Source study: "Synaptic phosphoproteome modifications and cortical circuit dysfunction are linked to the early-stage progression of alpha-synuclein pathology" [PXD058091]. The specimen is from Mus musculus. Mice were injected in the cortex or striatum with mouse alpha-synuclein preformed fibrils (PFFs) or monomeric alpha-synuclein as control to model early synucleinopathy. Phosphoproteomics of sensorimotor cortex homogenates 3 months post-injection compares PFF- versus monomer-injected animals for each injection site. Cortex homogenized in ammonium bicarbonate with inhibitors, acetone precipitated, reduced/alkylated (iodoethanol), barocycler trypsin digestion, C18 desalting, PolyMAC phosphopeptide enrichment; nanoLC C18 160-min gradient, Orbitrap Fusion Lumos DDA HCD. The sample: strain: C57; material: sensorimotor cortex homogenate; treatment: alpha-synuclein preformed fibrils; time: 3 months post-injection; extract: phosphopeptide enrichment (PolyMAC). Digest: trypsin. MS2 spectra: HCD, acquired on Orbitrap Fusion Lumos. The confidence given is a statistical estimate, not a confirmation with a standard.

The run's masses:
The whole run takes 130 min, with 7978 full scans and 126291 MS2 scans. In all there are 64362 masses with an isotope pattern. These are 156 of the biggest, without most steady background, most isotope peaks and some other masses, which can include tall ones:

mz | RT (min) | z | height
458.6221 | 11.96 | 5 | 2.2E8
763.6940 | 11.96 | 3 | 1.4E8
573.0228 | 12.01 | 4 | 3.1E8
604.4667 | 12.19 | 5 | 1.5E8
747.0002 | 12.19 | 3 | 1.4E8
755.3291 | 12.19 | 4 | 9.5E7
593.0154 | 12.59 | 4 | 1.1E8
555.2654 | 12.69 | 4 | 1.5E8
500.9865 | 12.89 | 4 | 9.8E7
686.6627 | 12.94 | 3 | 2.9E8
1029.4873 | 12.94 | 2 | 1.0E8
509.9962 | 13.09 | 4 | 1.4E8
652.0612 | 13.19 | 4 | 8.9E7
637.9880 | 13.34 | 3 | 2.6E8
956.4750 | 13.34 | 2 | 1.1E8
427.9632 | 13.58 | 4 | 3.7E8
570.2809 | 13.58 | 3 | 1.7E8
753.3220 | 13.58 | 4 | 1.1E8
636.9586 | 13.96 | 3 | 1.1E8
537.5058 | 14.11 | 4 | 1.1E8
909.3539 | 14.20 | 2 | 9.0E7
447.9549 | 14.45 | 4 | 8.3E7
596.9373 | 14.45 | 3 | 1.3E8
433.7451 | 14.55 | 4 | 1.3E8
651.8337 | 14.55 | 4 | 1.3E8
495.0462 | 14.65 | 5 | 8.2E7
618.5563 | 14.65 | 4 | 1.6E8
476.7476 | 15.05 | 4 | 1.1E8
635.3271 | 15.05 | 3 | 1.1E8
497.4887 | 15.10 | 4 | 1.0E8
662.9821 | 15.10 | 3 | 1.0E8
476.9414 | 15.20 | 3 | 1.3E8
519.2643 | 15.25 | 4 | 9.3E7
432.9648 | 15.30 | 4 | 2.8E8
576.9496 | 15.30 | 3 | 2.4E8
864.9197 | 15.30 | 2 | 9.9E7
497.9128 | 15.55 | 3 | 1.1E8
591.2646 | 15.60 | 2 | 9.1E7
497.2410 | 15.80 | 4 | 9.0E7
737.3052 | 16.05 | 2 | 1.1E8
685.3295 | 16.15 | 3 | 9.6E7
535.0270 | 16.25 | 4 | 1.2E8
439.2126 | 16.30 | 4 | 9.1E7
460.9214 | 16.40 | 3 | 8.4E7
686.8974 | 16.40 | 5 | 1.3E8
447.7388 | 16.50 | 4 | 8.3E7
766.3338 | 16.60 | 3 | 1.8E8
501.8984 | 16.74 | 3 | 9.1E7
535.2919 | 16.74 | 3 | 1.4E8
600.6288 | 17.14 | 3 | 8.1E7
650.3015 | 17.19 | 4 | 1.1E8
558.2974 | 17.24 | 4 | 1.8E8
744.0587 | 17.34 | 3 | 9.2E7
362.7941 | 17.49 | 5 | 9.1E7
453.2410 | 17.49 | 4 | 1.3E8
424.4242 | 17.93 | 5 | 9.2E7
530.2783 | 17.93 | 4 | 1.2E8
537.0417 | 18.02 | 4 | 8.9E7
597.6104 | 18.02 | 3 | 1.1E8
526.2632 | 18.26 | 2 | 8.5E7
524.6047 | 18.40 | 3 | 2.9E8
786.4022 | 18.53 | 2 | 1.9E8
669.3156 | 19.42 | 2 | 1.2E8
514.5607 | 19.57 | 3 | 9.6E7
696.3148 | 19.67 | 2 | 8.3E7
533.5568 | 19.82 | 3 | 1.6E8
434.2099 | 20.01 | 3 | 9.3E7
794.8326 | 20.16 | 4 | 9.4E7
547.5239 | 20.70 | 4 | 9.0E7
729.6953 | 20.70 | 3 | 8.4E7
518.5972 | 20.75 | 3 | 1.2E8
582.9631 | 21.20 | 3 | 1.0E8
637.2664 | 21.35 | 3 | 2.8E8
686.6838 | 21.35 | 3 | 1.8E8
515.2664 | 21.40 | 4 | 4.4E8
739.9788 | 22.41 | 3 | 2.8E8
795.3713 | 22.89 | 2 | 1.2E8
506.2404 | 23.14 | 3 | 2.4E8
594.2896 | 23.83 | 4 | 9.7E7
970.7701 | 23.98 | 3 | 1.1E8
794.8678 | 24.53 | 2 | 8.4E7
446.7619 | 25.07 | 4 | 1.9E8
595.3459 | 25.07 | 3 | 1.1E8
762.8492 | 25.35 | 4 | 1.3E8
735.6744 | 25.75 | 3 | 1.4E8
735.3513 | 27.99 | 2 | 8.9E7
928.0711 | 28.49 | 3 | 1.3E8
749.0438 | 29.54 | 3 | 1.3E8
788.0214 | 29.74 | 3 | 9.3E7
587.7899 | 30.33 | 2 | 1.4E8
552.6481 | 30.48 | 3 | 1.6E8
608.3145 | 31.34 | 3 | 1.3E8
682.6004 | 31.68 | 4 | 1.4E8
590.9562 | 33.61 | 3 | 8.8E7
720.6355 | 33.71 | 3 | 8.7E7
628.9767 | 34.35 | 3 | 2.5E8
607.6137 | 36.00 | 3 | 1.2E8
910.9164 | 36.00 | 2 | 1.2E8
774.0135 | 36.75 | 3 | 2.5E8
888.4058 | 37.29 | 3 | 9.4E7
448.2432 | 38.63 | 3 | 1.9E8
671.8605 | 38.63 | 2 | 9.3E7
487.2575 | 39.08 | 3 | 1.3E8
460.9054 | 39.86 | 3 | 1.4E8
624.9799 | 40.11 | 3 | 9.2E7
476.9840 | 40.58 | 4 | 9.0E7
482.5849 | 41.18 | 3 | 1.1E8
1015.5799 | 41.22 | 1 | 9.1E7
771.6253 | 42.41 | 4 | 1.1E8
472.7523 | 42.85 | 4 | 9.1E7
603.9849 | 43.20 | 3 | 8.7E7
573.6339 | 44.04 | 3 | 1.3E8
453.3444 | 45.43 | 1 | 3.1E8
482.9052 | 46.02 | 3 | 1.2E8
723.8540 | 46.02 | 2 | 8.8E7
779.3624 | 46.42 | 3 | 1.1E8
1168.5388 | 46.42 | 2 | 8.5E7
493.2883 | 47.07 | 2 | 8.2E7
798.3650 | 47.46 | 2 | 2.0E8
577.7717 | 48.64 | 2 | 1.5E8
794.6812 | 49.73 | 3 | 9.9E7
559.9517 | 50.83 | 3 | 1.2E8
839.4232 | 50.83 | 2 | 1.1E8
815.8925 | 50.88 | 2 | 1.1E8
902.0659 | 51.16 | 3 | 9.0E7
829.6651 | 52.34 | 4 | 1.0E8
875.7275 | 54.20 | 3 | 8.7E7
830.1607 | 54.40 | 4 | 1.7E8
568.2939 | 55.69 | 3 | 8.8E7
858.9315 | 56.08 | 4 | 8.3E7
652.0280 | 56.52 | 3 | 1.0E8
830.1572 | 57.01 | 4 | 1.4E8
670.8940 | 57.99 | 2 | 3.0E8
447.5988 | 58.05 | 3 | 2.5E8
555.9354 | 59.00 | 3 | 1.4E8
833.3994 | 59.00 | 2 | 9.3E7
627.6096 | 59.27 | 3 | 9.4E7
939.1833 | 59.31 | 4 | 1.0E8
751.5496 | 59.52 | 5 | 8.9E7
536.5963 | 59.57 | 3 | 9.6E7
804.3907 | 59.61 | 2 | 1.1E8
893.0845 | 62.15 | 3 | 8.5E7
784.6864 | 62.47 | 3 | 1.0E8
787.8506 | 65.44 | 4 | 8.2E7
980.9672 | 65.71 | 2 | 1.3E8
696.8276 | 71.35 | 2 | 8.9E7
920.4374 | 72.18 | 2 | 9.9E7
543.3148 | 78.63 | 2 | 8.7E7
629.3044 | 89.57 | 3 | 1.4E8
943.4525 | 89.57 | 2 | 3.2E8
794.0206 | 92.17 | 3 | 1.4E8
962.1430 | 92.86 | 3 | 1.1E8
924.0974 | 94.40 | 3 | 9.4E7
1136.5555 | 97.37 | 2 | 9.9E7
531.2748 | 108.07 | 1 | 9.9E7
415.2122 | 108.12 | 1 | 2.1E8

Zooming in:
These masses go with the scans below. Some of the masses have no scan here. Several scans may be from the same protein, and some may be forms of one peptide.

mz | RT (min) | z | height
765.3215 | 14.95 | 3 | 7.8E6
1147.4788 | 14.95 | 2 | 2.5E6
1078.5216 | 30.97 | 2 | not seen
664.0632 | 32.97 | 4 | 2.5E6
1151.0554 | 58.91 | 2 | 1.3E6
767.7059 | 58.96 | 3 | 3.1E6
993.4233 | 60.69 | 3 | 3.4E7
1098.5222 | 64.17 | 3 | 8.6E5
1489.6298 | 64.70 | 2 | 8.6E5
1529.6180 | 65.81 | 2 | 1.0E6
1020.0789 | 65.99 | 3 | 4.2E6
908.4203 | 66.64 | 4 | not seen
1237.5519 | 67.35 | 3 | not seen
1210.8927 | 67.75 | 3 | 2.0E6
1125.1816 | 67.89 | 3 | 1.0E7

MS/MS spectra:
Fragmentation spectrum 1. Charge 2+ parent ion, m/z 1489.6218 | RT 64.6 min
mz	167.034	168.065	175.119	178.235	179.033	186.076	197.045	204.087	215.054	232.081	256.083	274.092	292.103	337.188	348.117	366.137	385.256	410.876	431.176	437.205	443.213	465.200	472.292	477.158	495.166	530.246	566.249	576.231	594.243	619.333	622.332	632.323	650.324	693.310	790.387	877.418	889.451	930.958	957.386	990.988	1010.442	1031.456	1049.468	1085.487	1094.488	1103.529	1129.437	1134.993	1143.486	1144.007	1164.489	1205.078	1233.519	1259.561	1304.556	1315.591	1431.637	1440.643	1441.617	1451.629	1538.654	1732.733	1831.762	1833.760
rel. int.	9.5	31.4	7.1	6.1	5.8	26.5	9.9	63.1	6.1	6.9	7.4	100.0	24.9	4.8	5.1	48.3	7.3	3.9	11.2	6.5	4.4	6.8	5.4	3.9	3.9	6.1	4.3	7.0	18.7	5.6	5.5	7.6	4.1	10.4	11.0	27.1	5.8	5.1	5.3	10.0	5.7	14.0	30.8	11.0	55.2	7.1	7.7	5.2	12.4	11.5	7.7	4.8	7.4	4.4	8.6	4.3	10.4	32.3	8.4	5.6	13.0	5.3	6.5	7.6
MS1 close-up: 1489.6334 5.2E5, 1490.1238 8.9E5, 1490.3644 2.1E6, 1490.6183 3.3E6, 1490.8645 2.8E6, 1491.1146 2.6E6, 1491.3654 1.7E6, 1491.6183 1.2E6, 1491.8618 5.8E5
Ions assigned:
mz,ion
175.119,y1
385.256,y3
472.292,y4
632.323,y5
790.387,y7
877.418,y8
1049.468,y10
1164.489,y11
1143.486,y22(2+)
465.200,b4
594.243,b5
693.310,b6
1031.456,y10-18
1233.519,y12-98
1304.556,y13-98
1451.629,y14-98
1538.654,y15-98
1732.733,y17-98
1833.760,y18-98
957.386,y18-18(2+)
1010.442,y20-98(2+)
1094.488,y22-98(2+)
1144.007,y23-98(2+)
1315.591,y26-98(2+)
348.117,b3-18
576.231,b5-18
437.205,a4
566.249,a5
1440.643,prec-98(2+)
431.176,internal-SDVE
443.213,internal-DVEV
Ranking: {"YSDVEVPASVTGHSFAS[+79.9663]DGDSGTC[+57.0215]SPLR": "85%"}

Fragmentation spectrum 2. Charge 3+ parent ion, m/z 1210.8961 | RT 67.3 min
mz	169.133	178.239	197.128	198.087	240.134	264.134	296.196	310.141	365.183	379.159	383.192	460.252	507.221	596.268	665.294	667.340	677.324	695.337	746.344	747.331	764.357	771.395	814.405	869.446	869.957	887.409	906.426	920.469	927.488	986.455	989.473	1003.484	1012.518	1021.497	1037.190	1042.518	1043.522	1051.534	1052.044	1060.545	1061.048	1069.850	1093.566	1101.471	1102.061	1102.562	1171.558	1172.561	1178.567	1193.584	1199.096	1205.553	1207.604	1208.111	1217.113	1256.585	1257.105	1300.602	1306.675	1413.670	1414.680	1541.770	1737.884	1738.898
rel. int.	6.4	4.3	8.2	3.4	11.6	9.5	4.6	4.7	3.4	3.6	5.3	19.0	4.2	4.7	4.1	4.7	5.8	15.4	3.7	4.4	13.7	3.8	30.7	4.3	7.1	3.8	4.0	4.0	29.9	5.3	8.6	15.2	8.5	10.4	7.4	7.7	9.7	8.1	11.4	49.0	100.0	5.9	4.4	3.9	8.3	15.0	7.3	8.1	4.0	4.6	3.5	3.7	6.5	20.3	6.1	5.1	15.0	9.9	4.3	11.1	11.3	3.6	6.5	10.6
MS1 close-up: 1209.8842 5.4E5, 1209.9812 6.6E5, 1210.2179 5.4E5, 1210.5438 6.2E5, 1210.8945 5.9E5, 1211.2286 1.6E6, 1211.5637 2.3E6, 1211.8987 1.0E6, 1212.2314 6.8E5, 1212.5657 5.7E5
Ions assigned:
mz,ion
460.252,y4
814.405,y7
927.488,y8
1042.518,y9
1171.558,y10
1300.602,y11
1413.670,y12
1541.770,y13
771.395,y13(2+)
1737.884,y15
869.446,y15(2+)
1060.545,y19(2+)
1256.585,y22(2+)
1051.534,y19-18(2+)
1052.044,y19-17(2+)
1102.061,y20-98(2+)
1207.604,y22-98(2+)
240.134,b2-18
764.357,b7-98
1021.497,b10-98
1101.471,b10-18
169.133,internal-VP-28
197.128,internal-VP
310.141,internal-PPD
383.192,internal-PPST
596.268,internal-PPDQSA
1043.522,y9 isotope
1061.048,y19(2+) isotope
1102.562,y20-98(2+) isotope
1172.561,y10 isotope
1414.680,y12 isotope
1738.898,y15 isotope
Ranking: {"EKS[+79.9663]PPDQSAVPNT[+79.9663]PPSTPVKLEEDLPQEPTSR": "75%", "EKSPPDQS[+79.9663]AVPNT[+79.9663]PPSTPVKLEEDLPQEPTSR": "10%"}
The peaks do not settle the modification site.

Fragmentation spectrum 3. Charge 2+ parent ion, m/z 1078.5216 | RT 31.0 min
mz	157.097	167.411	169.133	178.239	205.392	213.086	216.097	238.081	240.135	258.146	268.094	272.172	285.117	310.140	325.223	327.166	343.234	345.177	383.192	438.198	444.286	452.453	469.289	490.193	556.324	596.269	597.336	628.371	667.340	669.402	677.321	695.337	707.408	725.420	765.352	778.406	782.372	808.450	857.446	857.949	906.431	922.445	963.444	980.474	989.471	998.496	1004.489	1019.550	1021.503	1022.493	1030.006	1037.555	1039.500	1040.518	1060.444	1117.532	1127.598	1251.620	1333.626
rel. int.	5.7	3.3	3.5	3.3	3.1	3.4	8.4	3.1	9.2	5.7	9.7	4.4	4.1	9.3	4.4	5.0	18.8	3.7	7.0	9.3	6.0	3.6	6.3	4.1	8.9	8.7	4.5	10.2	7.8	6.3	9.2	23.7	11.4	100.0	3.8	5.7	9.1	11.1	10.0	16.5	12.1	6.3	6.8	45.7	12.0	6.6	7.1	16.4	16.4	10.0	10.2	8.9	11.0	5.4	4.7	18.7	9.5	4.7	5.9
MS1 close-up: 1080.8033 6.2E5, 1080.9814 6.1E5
Ions assigned:
mz,ion
343.234,y3
444.286,y4
628.371,y6
725.420,y7
906.431,y8
1117.532,y10
258.146,b2
345.177,b3
782.372,b7
1039.500,b10
325.223,y3-18
707.408,y7-18
808.450,y8-98
1019.550,y10-98
857.446,y17-98(2+)
240.135,b2-18
327.166,b3-18
765.352,b7-17
922.445,b9-18
1021.503,b10-18
1022.493,b10-17
1333.626,b13-98
213.086,internal-PD
216.097,internal-QS
310.140,internal-PPD
383.192,internal-PPST
438.198,internal-PPDQ
596.269,internal-PPDQSA
857.949,y17-98(2+) isotope
Ranking: {"EKSPPDQSAVPNT[+79.9663]PPSTPVK": "90%"}

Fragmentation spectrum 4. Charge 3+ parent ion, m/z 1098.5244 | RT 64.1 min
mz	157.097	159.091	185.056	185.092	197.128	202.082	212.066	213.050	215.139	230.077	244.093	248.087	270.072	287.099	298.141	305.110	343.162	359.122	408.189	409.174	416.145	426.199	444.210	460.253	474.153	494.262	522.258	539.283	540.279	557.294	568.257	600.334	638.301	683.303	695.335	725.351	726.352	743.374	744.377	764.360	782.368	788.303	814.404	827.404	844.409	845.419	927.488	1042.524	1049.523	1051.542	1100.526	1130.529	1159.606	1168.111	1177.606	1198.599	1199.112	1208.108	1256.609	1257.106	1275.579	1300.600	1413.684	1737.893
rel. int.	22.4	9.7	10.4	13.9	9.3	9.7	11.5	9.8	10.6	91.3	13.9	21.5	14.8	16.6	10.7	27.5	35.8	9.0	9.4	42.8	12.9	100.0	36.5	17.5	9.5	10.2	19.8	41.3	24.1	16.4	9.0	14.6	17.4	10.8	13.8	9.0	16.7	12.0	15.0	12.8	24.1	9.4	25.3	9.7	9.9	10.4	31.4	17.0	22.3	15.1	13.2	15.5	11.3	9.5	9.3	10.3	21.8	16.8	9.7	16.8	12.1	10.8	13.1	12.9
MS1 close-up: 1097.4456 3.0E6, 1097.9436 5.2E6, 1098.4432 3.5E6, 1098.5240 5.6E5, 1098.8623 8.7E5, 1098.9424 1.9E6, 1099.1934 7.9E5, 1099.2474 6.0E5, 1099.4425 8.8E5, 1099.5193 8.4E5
Ions assigned:
mz,ion
460.253,y4
814.404,y7
927.488,y8
1042.524,y9
1300.600,y11
1413.684,y12
1737.893,y15
1100.526,y19(2+)
1256.609,y22(2+)
185.092,b2
683.303,b7
782.368,b8
1051.542,y19-98(2+)
764.360,b8-18
157.097,a2
1257.106,y22(2+) isotope
Ranking: {"SPPDQSAVPNTPPST[+79.9663]PVKLEEDLPQEPTSR": "65%", "SPPDQSAVPNTPPS[+79.9663]TPVKLEEDLPQEPTSR": "25%"}
The peaks do not settle the modification site.

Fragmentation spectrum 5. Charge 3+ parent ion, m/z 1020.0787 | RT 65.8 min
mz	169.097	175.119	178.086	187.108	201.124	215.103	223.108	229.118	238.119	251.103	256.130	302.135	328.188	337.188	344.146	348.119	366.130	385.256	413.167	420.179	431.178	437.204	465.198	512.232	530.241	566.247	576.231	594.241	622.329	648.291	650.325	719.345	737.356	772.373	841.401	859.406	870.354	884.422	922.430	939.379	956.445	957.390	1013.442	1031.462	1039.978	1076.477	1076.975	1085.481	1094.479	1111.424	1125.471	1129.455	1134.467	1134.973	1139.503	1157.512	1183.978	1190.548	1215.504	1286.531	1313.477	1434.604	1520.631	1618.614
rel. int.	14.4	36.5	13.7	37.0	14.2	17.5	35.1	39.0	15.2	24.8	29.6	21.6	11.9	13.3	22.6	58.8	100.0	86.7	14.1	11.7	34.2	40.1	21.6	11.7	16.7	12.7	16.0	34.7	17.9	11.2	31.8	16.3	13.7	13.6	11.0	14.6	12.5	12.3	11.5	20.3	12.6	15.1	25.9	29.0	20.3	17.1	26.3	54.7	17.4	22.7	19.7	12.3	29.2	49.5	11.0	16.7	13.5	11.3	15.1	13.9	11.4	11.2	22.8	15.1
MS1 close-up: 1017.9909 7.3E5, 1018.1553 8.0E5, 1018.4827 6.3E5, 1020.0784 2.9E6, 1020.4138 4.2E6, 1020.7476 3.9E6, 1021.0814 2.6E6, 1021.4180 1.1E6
Against scan 1, the neutral mass is about 79.99 Da heavier. Recurring here: that scan's b4, b5, y1 and y3. Moved by the same mass: that scan's y7 to 870.354, y8 to 957.390.
Ions assigned:
mz,ion
175.119,y1
385.256,y3
870.354,y7
957.390,y8
251.103,b2
366.130,b3
465.198,b4
594.241,b5
772.373,y7-98
859.406,y8-98
939.379,y8-18
1031.462,y10-98
1111.424,y10-18
1313.477,y12-98
1618.614,y15-98
1134.467,y22-98(2+)
348.119,b3-18
576.231,b5-18
223.108,a2
437.204,a4
566.247,a5
169.097,internal-PA
187.108,internal-SV
201.124,internal-VT
215.103,internal-DV
229.118,internal-VE
238.119,internal-PAS-18
256.130,internal-PAS
302.135,internal-SDV
328.188,internal-VEV
344.146,internal-DVE
431.178,internal-SDVE
1134.973,y22-98(2+) isotope
Ranking: {"YSDVEVPASVTGHSFAS[+79.9663]DGDSGTC[+57.0215]S[+79.9663]PLR": "80%", "YSDVEVPASVTGHSFAS[+79.9663]DGDSGT[+79.9663]C[+57.0215]SPLR": "5%"}
The peaks do not settle the modification site.

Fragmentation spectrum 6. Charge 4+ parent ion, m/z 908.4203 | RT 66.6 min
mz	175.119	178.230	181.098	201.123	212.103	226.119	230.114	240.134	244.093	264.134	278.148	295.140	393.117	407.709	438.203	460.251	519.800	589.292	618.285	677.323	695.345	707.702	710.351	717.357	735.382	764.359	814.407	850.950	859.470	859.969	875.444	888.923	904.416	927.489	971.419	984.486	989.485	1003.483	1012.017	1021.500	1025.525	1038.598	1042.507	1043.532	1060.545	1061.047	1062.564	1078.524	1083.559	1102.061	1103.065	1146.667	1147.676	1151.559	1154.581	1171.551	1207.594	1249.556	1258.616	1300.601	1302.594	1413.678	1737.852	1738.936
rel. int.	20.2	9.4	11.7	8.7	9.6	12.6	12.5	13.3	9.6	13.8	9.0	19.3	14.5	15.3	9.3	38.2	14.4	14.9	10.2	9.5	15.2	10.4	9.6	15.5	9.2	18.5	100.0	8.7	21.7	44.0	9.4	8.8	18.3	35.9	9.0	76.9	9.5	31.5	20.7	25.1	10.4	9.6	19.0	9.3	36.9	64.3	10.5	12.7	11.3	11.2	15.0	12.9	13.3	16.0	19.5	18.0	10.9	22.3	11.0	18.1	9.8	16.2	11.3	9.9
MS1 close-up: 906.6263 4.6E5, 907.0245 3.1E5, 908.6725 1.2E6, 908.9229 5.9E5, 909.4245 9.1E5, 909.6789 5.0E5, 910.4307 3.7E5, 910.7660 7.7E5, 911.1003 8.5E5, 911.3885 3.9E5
Ions assigned:
mz,ion
175.119,y1
460.251,y4
589.292,y5
717.357,y6
814.407,y7
407.709,y7(2+)
927.489,y8
1042.507,y9
1171.551,y10
1300.601,y11
1413.678,y12
1012.017,y18(2+)
1060.545,y19(2+)
1102.061,y20-98(2+)
1207.594,y22-98(2+)
240.134,b2-18
764.359,b7-98
1021.500,b10-98
393.117,internal-PNT[+79.9663]
1061.047,y19(2+) isotope
Ranking: {"EKS[+79.9663]PPDQSAVPNT[+79.9663]PPSTPVKLEEDLPQEPTSR": "75%", "EKSPPDQS[+79.9663]AVPNT[+79.9663]PPSTPVKLEEDLPQEPTSR": "15%"}
The peaks do not settle the modification site.

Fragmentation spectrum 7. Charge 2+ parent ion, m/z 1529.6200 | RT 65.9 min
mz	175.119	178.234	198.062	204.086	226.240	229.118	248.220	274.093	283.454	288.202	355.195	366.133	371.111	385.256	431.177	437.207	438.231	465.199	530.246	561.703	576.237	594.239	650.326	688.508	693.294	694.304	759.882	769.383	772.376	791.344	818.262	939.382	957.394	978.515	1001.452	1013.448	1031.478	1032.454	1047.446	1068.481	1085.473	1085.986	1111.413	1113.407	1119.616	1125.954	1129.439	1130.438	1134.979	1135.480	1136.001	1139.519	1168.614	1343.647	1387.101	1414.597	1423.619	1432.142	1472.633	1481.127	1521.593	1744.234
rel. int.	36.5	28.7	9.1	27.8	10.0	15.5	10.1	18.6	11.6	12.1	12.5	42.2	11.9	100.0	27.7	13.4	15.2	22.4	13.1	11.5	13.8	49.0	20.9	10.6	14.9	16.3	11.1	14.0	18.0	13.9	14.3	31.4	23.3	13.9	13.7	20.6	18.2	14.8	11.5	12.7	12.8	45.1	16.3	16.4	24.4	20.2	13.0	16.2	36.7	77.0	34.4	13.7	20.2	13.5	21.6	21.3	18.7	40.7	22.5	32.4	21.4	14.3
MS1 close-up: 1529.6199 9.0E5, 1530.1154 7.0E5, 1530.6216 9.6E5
Ions assigned:
mz,ion
175.119,y1
288.202,y2
385.256,y3
957.394,y8
1129.439,y10
366.133,b3
465.199,b4
594.239,b5
772.376,y7-98
939.382,y8-18
1111.413,y10-18
576.237,b5-18
437.207,a4
355.195,internal-VPAS
431.177,internal-SDVE
1130.438,y10 isotope
Ranking: {"YSDVEVPASVTGHS[+79.9663]FASDGDSGTC[+57.0215]S[+79.9663]PLR": "40%", "YSDVEVPASVTGHSFAS[+79.9663]DGDSGTC[+57.0215]S[+79.9663]PLR": "20%", "YSDVEVPASVTGHSFASDGDS[+79.9663]GTC[+57.0215]S[+79.9663]PLR": "15%"}
The peaks do not settle the modification site.

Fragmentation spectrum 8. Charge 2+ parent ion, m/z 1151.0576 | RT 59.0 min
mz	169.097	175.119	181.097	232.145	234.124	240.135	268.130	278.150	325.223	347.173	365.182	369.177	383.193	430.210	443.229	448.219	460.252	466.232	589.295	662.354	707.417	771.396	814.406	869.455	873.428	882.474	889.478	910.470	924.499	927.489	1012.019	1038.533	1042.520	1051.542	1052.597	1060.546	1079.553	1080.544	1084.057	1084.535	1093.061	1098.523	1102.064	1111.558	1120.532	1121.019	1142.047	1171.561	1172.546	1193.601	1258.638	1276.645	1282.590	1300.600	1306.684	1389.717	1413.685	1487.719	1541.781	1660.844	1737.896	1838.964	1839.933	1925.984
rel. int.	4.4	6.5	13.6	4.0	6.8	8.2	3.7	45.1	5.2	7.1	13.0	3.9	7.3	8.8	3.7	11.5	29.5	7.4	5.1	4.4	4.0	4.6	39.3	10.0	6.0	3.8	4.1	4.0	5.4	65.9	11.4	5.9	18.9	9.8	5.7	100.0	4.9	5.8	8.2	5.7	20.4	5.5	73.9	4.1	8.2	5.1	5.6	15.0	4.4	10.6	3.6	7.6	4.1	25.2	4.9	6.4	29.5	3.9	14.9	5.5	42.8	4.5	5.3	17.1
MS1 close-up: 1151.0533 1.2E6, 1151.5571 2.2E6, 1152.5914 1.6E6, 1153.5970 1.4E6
Ions assigned:
mz,ion
175.119,y1
460.252,y4
589.295,y5
814.406,y7
927.489,y8
1042.520,y9
1171.561,y10
1300.600,y11
1413.685,y12
1541.781,y13
771.396,y13(2+)
1737.896,y15
869.455,y15(2+)
1838.964,y16
1925.984,y17
1012.019,y18(2+)
1060.546,y19(2+)
1487.719,b13
443.229,y4-17
910.470,y8-17
1282.590,y11-18
1051.542,y19-18(2+)
181.097,b2-98
278.150,b3-98
365.182,b4-98
466.232,b5-98
662.354,b7-98
1276.645,b12-98
1389.717,b13-98
1102.064,prec-98(2+)
1142.047,prec-18(2+)
325.223,internal-PVK
383.193,internal-PPST
Ranking: {"T[+79.9663]PPSTPVKLEEDLPQEPTSR": "99%"}

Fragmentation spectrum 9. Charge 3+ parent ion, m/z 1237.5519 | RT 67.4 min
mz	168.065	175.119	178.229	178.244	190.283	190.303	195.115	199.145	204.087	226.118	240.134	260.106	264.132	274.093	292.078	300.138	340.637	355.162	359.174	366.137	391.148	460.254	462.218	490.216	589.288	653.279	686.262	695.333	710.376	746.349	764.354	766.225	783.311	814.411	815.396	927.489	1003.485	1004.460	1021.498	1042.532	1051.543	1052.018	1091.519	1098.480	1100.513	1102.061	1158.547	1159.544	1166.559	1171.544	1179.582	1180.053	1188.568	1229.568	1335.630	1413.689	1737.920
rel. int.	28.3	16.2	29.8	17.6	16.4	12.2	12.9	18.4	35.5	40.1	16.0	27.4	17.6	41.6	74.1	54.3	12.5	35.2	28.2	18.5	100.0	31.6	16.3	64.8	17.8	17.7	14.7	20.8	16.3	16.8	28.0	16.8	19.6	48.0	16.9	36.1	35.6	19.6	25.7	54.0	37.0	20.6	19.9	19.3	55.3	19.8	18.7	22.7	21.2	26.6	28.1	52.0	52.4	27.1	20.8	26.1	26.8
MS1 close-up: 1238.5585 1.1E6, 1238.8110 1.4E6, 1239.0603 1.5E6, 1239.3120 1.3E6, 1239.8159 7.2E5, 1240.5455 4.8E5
Ions assigned:
mz,ion
175.119,y1
460.254,y4
589.288,y5
359.174,y6(2+)
814.411,y7
927.489,y8
1042.532,y9
1171.544,y10
1413.689,y12
1737.920,y15
1003.485,y17(2+)
1052.018,y18(2+)
1100.513,y19(2+)
1051.543,y19-98(2+)
1091.519,y19-18(2+)
240.134,b2-18
764.354,b7-98
1021.498,b10-98
355.162,internal-PQE
Ranking: {"EKS[+79.9663]PPDQSAVPNT[+79.9663]PPST[+79.9663]PVKLEEDLPQEPTSR": "50%", "EKS[+79.9663]PPDQSAVPNT[+79.9663]PPS[+79.9663]TPVKLEEDLPQEPTSR": "20%", "EKSPPDQS[+79.9663]AVPNT[+79.9663]PPST[+79.9663]PVKLEEDLPQEPTSR": "10%"}
The peaks do not settle the modification site.

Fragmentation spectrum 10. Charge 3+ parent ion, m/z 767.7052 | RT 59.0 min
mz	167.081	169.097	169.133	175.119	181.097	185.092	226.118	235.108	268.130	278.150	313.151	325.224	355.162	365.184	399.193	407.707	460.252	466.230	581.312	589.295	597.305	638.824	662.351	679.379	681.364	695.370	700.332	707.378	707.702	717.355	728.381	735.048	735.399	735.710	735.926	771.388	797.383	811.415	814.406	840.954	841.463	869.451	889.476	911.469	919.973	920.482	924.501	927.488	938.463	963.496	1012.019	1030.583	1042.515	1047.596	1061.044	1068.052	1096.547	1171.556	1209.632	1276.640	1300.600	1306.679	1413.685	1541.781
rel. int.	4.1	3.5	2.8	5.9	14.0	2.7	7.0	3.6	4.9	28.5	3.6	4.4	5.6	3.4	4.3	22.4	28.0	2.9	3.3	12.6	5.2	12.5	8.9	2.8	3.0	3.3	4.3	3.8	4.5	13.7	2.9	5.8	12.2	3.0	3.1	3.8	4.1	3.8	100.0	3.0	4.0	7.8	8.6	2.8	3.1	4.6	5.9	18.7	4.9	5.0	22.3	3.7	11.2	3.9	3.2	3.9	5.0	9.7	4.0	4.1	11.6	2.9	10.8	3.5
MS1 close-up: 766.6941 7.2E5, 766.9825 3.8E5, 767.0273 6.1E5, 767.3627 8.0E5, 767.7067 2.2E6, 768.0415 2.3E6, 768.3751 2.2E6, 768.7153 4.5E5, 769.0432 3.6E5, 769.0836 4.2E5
Same neutral mass as scan 8, in a different charge state and at about the same time. Shared peaks include that scan's y9, y10, y11, y12, y13, y13(2+), y15(2+) and y18(2+).
Ions assigned:
mz,ion
175.119,y1
460.252,y4
589.295,y5
717.355,y6
814.406,y7
407.707,y7(2+)
927.488,y8
1042.515,y9
1171.556,y10
1300.600,y11
1413.685,y12
1541.781,y13
771.388,y13(2+)
869.451,y15(2+)
919.973,y16(2+)
963.496,y17(2+)
1012.019,y18(2+)
700.332,y6-17
797.383,y7-17
399.193,y7-17(2+)
911.469,y16-17(2+)
181.097,b2-98
278.150,b3-98
365.184,b4-98
466.230,b5-98
662.351,b7-98
581.312,b11-98(2+)
1276.640,b12-98
638.824,b12-98(2+)
695.370,b13-98(2+)
735.048,prec-98(3+)
167.081,internal-PS-18
185.092,internal-PS
226.118,internal-PQ
325.224,internal-PVK
355.162,internal-PQE
920.482,y16(2+) isotope
Ranking: {"T[+79.9663]PPSTPVKLEEDLPQEPTSR": "99%"}

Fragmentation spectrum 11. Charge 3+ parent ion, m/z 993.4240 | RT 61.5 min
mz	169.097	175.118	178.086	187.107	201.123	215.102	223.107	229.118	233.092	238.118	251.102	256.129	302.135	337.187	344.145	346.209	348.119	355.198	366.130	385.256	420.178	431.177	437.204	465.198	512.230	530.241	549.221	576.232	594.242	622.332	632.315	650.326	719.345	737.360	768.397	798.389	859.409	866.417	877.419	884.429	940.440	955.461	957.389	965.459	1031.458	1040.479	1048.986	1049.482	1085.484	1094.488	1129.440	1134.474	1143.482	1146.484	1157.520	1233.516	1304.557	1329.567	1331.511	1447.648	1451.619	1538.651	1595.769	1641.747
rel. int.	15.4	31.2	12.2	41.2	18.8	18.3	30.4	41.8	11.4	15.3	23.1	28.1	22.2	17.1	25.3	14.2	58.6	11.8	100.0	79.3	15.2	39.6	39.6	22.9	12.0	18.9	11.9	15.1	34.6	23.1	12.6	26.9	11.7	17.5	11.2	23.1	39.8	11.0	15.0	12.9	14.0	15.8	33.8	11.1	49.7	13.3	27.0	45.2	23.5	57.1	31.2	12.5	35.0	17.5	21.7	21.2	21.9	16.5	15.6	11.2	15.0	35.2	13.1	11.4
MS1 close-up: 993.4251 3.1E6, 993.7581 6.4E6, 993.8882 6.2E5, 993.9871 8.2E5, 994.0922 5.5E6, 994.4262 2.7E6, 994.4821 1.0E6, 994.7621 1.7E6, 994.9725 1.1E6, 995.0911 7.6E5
Ions assigned:
mz,ion
175.118,y1
385.256,y3
632.315,y5
957.389,y8
1129.440,y10
1331.511,y12
1143.482,y22(2+)
251.102,b2
366.130,b3
465.198,b4
594.242,b5
859.409,y8-98
1031.458,y10-98
1146.484,y11-98
1233.516,y12-98
1304.557,y13-98
1451.619,y14-98
1538.651,y15-98
1094.488,y22-98(2+)
1134.474,y22-18(2+)
233.092,b2-18
348.119,b3-18
576.232,b5-18
223.107,a2
437.204,a4
169.097,internal-PA
187.107,internal-SV
201.123,internal-VT
215.102,internal-DV
229.118,internal-VE
238.118,internal-PAS-18
256.129,internal-PAS
302.135,internal-SDV
344.145,internal-DVE
355.198,internal-VPAS
431.177,internal-SDVE
Ranking: {"YSDVEVPASVTGHSFASDGDSGT[+79.9663]C[+57.0215]SPLR": "35%", "YSDVEVPASVTGHSFASDGDS[+79.9663]GTC[+57.0215]SPLR": "30%", "YSDVEVPASVTGHSFASDGDSGTC[+57.0215]S[+79.9663]PLR": "30%"}
The peaks do not settle the modification site.

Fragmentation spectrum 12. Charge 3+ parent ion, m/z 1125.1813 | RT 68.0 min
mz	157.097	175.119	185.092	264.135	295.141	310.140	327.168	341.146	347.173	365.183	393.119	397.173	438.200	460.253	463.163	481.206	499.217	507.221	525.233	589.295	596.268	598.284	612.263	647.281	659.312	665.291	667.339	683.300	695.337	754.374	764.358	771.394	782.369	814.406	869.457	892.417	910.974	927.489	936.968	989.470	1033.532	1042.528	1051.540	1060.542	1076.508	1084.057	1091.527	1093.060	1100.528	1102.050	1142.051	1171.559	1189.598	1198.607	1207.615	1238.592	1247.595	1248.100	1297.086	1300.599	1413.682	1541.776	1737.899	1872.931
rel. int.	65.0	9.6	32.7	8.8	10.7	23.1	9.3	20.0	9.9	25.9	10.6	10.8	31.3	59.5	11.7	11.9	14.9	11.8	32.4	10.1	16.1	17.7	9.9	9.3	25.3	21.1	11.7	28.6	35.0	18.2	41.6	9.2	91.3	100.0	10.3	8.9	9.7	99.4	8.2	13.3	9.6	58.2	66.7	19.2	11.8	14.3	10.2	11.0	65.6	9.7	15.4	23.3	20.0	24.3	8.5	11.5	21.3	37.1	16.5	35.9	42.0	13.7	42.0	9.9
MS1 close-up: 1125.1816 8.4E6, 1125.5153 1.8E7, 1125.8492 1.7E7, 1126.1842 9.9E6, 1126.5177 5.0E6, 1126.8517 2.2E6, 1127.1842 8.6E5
Compared with scan 8, the neutral mass is about 1072.42 Da heavier. Recurring here: that scan's y9, y10, y11, y12, y13, y13(2+), y15 and y15(2+).
Ions assigned:
mz,ion
175.119,y1
460.253,y4
589.295,y5
814.406,y7
927.489,y8
1042.528,y9
1171.559,y10
1300.599,y11
1413.682,y12
1541.776,y13
771.394,y13(2+)
1737.899,y15
869.457,y15(2+)
1100.528,y19(2+)
185.092,b2
397.173,b4
525.233,b5
612.263,b6
683.300,b7
782.369,b8
910.974,y16-98(2+)
1051.540,y19-98(2+)
1091.527,y19-18(2+)
1142.051,y20-98(2+)
1247.595,y22-98(2+)
264.135,b3-18
507.221,b5-18
665.291,b7-18
764.358,b8-18
1076.508,b11-98
157.097,a2
754.374,a8
310.140,internal-PPD
341.146,internal-PDQ
393.119,internal-PNT[+79.9663]
438.200,internal-PPDQ
463.163,internal-T[+79.9663]PPS
499.217,internal-PDQSA
596.268,internal-PPDQSA
598.284,internal-PDQSAV
1248.100,y22-98(2+) isotope
Ranking: {"SPPDQSAVPNT[+79.9663]PPST[+79.9663]PVKLEEDLPQEPTSR": "90%", "SPPDQSAVPNT[+79.9663]PPS[+79.9663]TPVKLEEDLPQEPTSR": "5%"}
The peaks do not settle the modification site.

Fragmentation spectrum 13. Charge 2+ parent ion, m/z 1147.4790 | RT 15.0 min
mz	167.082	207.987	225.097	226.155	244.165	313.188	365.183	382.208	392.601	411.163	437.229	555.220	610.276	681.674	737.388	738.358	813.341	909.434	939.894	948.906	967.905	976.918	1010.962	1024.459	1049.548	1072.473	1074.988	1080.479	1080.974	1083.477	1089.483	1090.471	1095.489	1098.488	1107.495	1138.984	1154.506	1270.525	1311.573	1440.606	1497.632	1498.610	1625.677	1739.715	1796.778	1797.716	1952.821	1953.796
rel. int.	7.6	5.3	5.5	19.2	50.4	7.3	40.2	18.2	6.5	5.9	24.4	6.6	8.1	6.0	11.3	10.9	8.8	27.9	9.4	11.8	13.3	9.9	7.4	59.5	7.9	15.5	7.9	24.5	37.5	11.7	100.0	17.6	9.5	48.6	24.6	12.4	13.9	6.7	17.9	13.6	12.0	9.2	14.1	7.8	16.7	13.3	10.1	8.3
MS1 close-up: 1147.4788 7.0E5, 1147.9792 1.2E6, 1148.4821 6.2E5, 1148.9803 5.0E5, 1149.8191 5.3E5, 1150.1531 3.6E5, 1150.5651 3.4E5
Ions assigned:
mz,ion
244.165,y2
411.163,y3
555.220,y5
437.229,b3
737.388,b6
909.434,b8
1024.459,b9
1095.489,b10
1311.573,b12
1440.606,b13
1497.632,b14
1625.677,b15
813.341,b15(2+)
1739.715,b16
1796.778,b17
226.155,y2-18
313.188,y3-98
948.906,y19-98(2+)
1952.821,b19-98
976.918,b19-98(2+)
1098.488,prec-98(2+)
1138.984,prec-17(2+)
225.097,internal-HS
Ranking: {"WLHSGRGDDASEEGQNGSS[+79.9663]PK": "98%"}

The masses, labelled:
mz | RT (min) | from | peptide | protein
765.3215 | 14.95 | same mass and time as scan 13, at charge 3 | WLHSGRGDDASEEGQNGSS[+79.9663]PK | Add1
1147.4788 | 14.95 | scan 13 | WLHSGRGDDASEEGQNGSS[+79.9663]PK | Add1
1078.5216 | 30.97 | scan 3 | EKSPPDQSAVPNT[+79.9663]PPSTPVK | Add1
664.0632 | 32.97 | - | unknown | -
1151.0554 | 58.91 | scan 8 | T[+79.9663]PPSTPVKLEEDLPQEPTSR | Add1
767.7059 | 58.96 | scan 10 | T[+79.9663]PPSTPVKLEEDLPQEPTSR | Add1
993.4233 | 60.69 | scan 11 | YSDVEVPASVTGHSFASDGDSGT[+79.9663]C[+57.0215]SPLR (site uncertain) | Add1
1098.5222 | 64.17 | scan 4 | SPPDQSAVPNTPPST[+79.9663]PVKLEEDLPQEPTSR (site uncertain) | Add1
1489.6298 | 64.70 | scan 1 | YSDVEVPASVTGHSFAS[+79.9663]DGDSGTC[+57.0215]SPLR | Add1
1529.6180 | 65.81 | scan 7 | YSDVEVPASVTGHS[+79.9663]FASDGDSGTC[+57.0215]S[+79.9663]PLR (only a guess) | Add1, if the peptide is right
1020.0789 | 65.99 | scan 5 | YSDVEVPASVTGHSFAS[+79.9663]DGDSGTC[+57.0215]S[+79.9663]PLR (site uncertain) | Add1
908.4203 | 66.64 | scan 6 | EKS[+79.9663]PPDQSAVPNT[+79.9663]PPSTPVKLEEDLPQEPTSR (site uncertain) | Add1
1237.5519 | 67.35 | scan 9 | EKS[+79.9663]PPDQSAVPNT[+79.9663]PPST[+79.9663]PVKLEEDLPQEPTSR (only a guess) | Add1, if the peptide is right
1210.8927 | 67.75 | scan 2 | EKS[+79.9663]PPDQSAVPNT[+79.9663]PPSTPVKLEEDLPQEPTSR (site uncertain) | Add1
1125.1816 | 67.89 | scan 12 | SPPDQSAVPNT[+79.9663]PPST[+79.9663]PVKLEEDLPQEPTSR (site uncertain) | Add1

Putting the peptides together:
- Scans 1, 2, 3, 4, 5, 6, 8, 10, 11, 12 and 13: 6 peptides of Alpha-adducin (Add1, Q9QYC0). These scans cover residues 407-434, 447-467 and 598-629 of its 735 residues. Scans 7 and 9 may belong here too.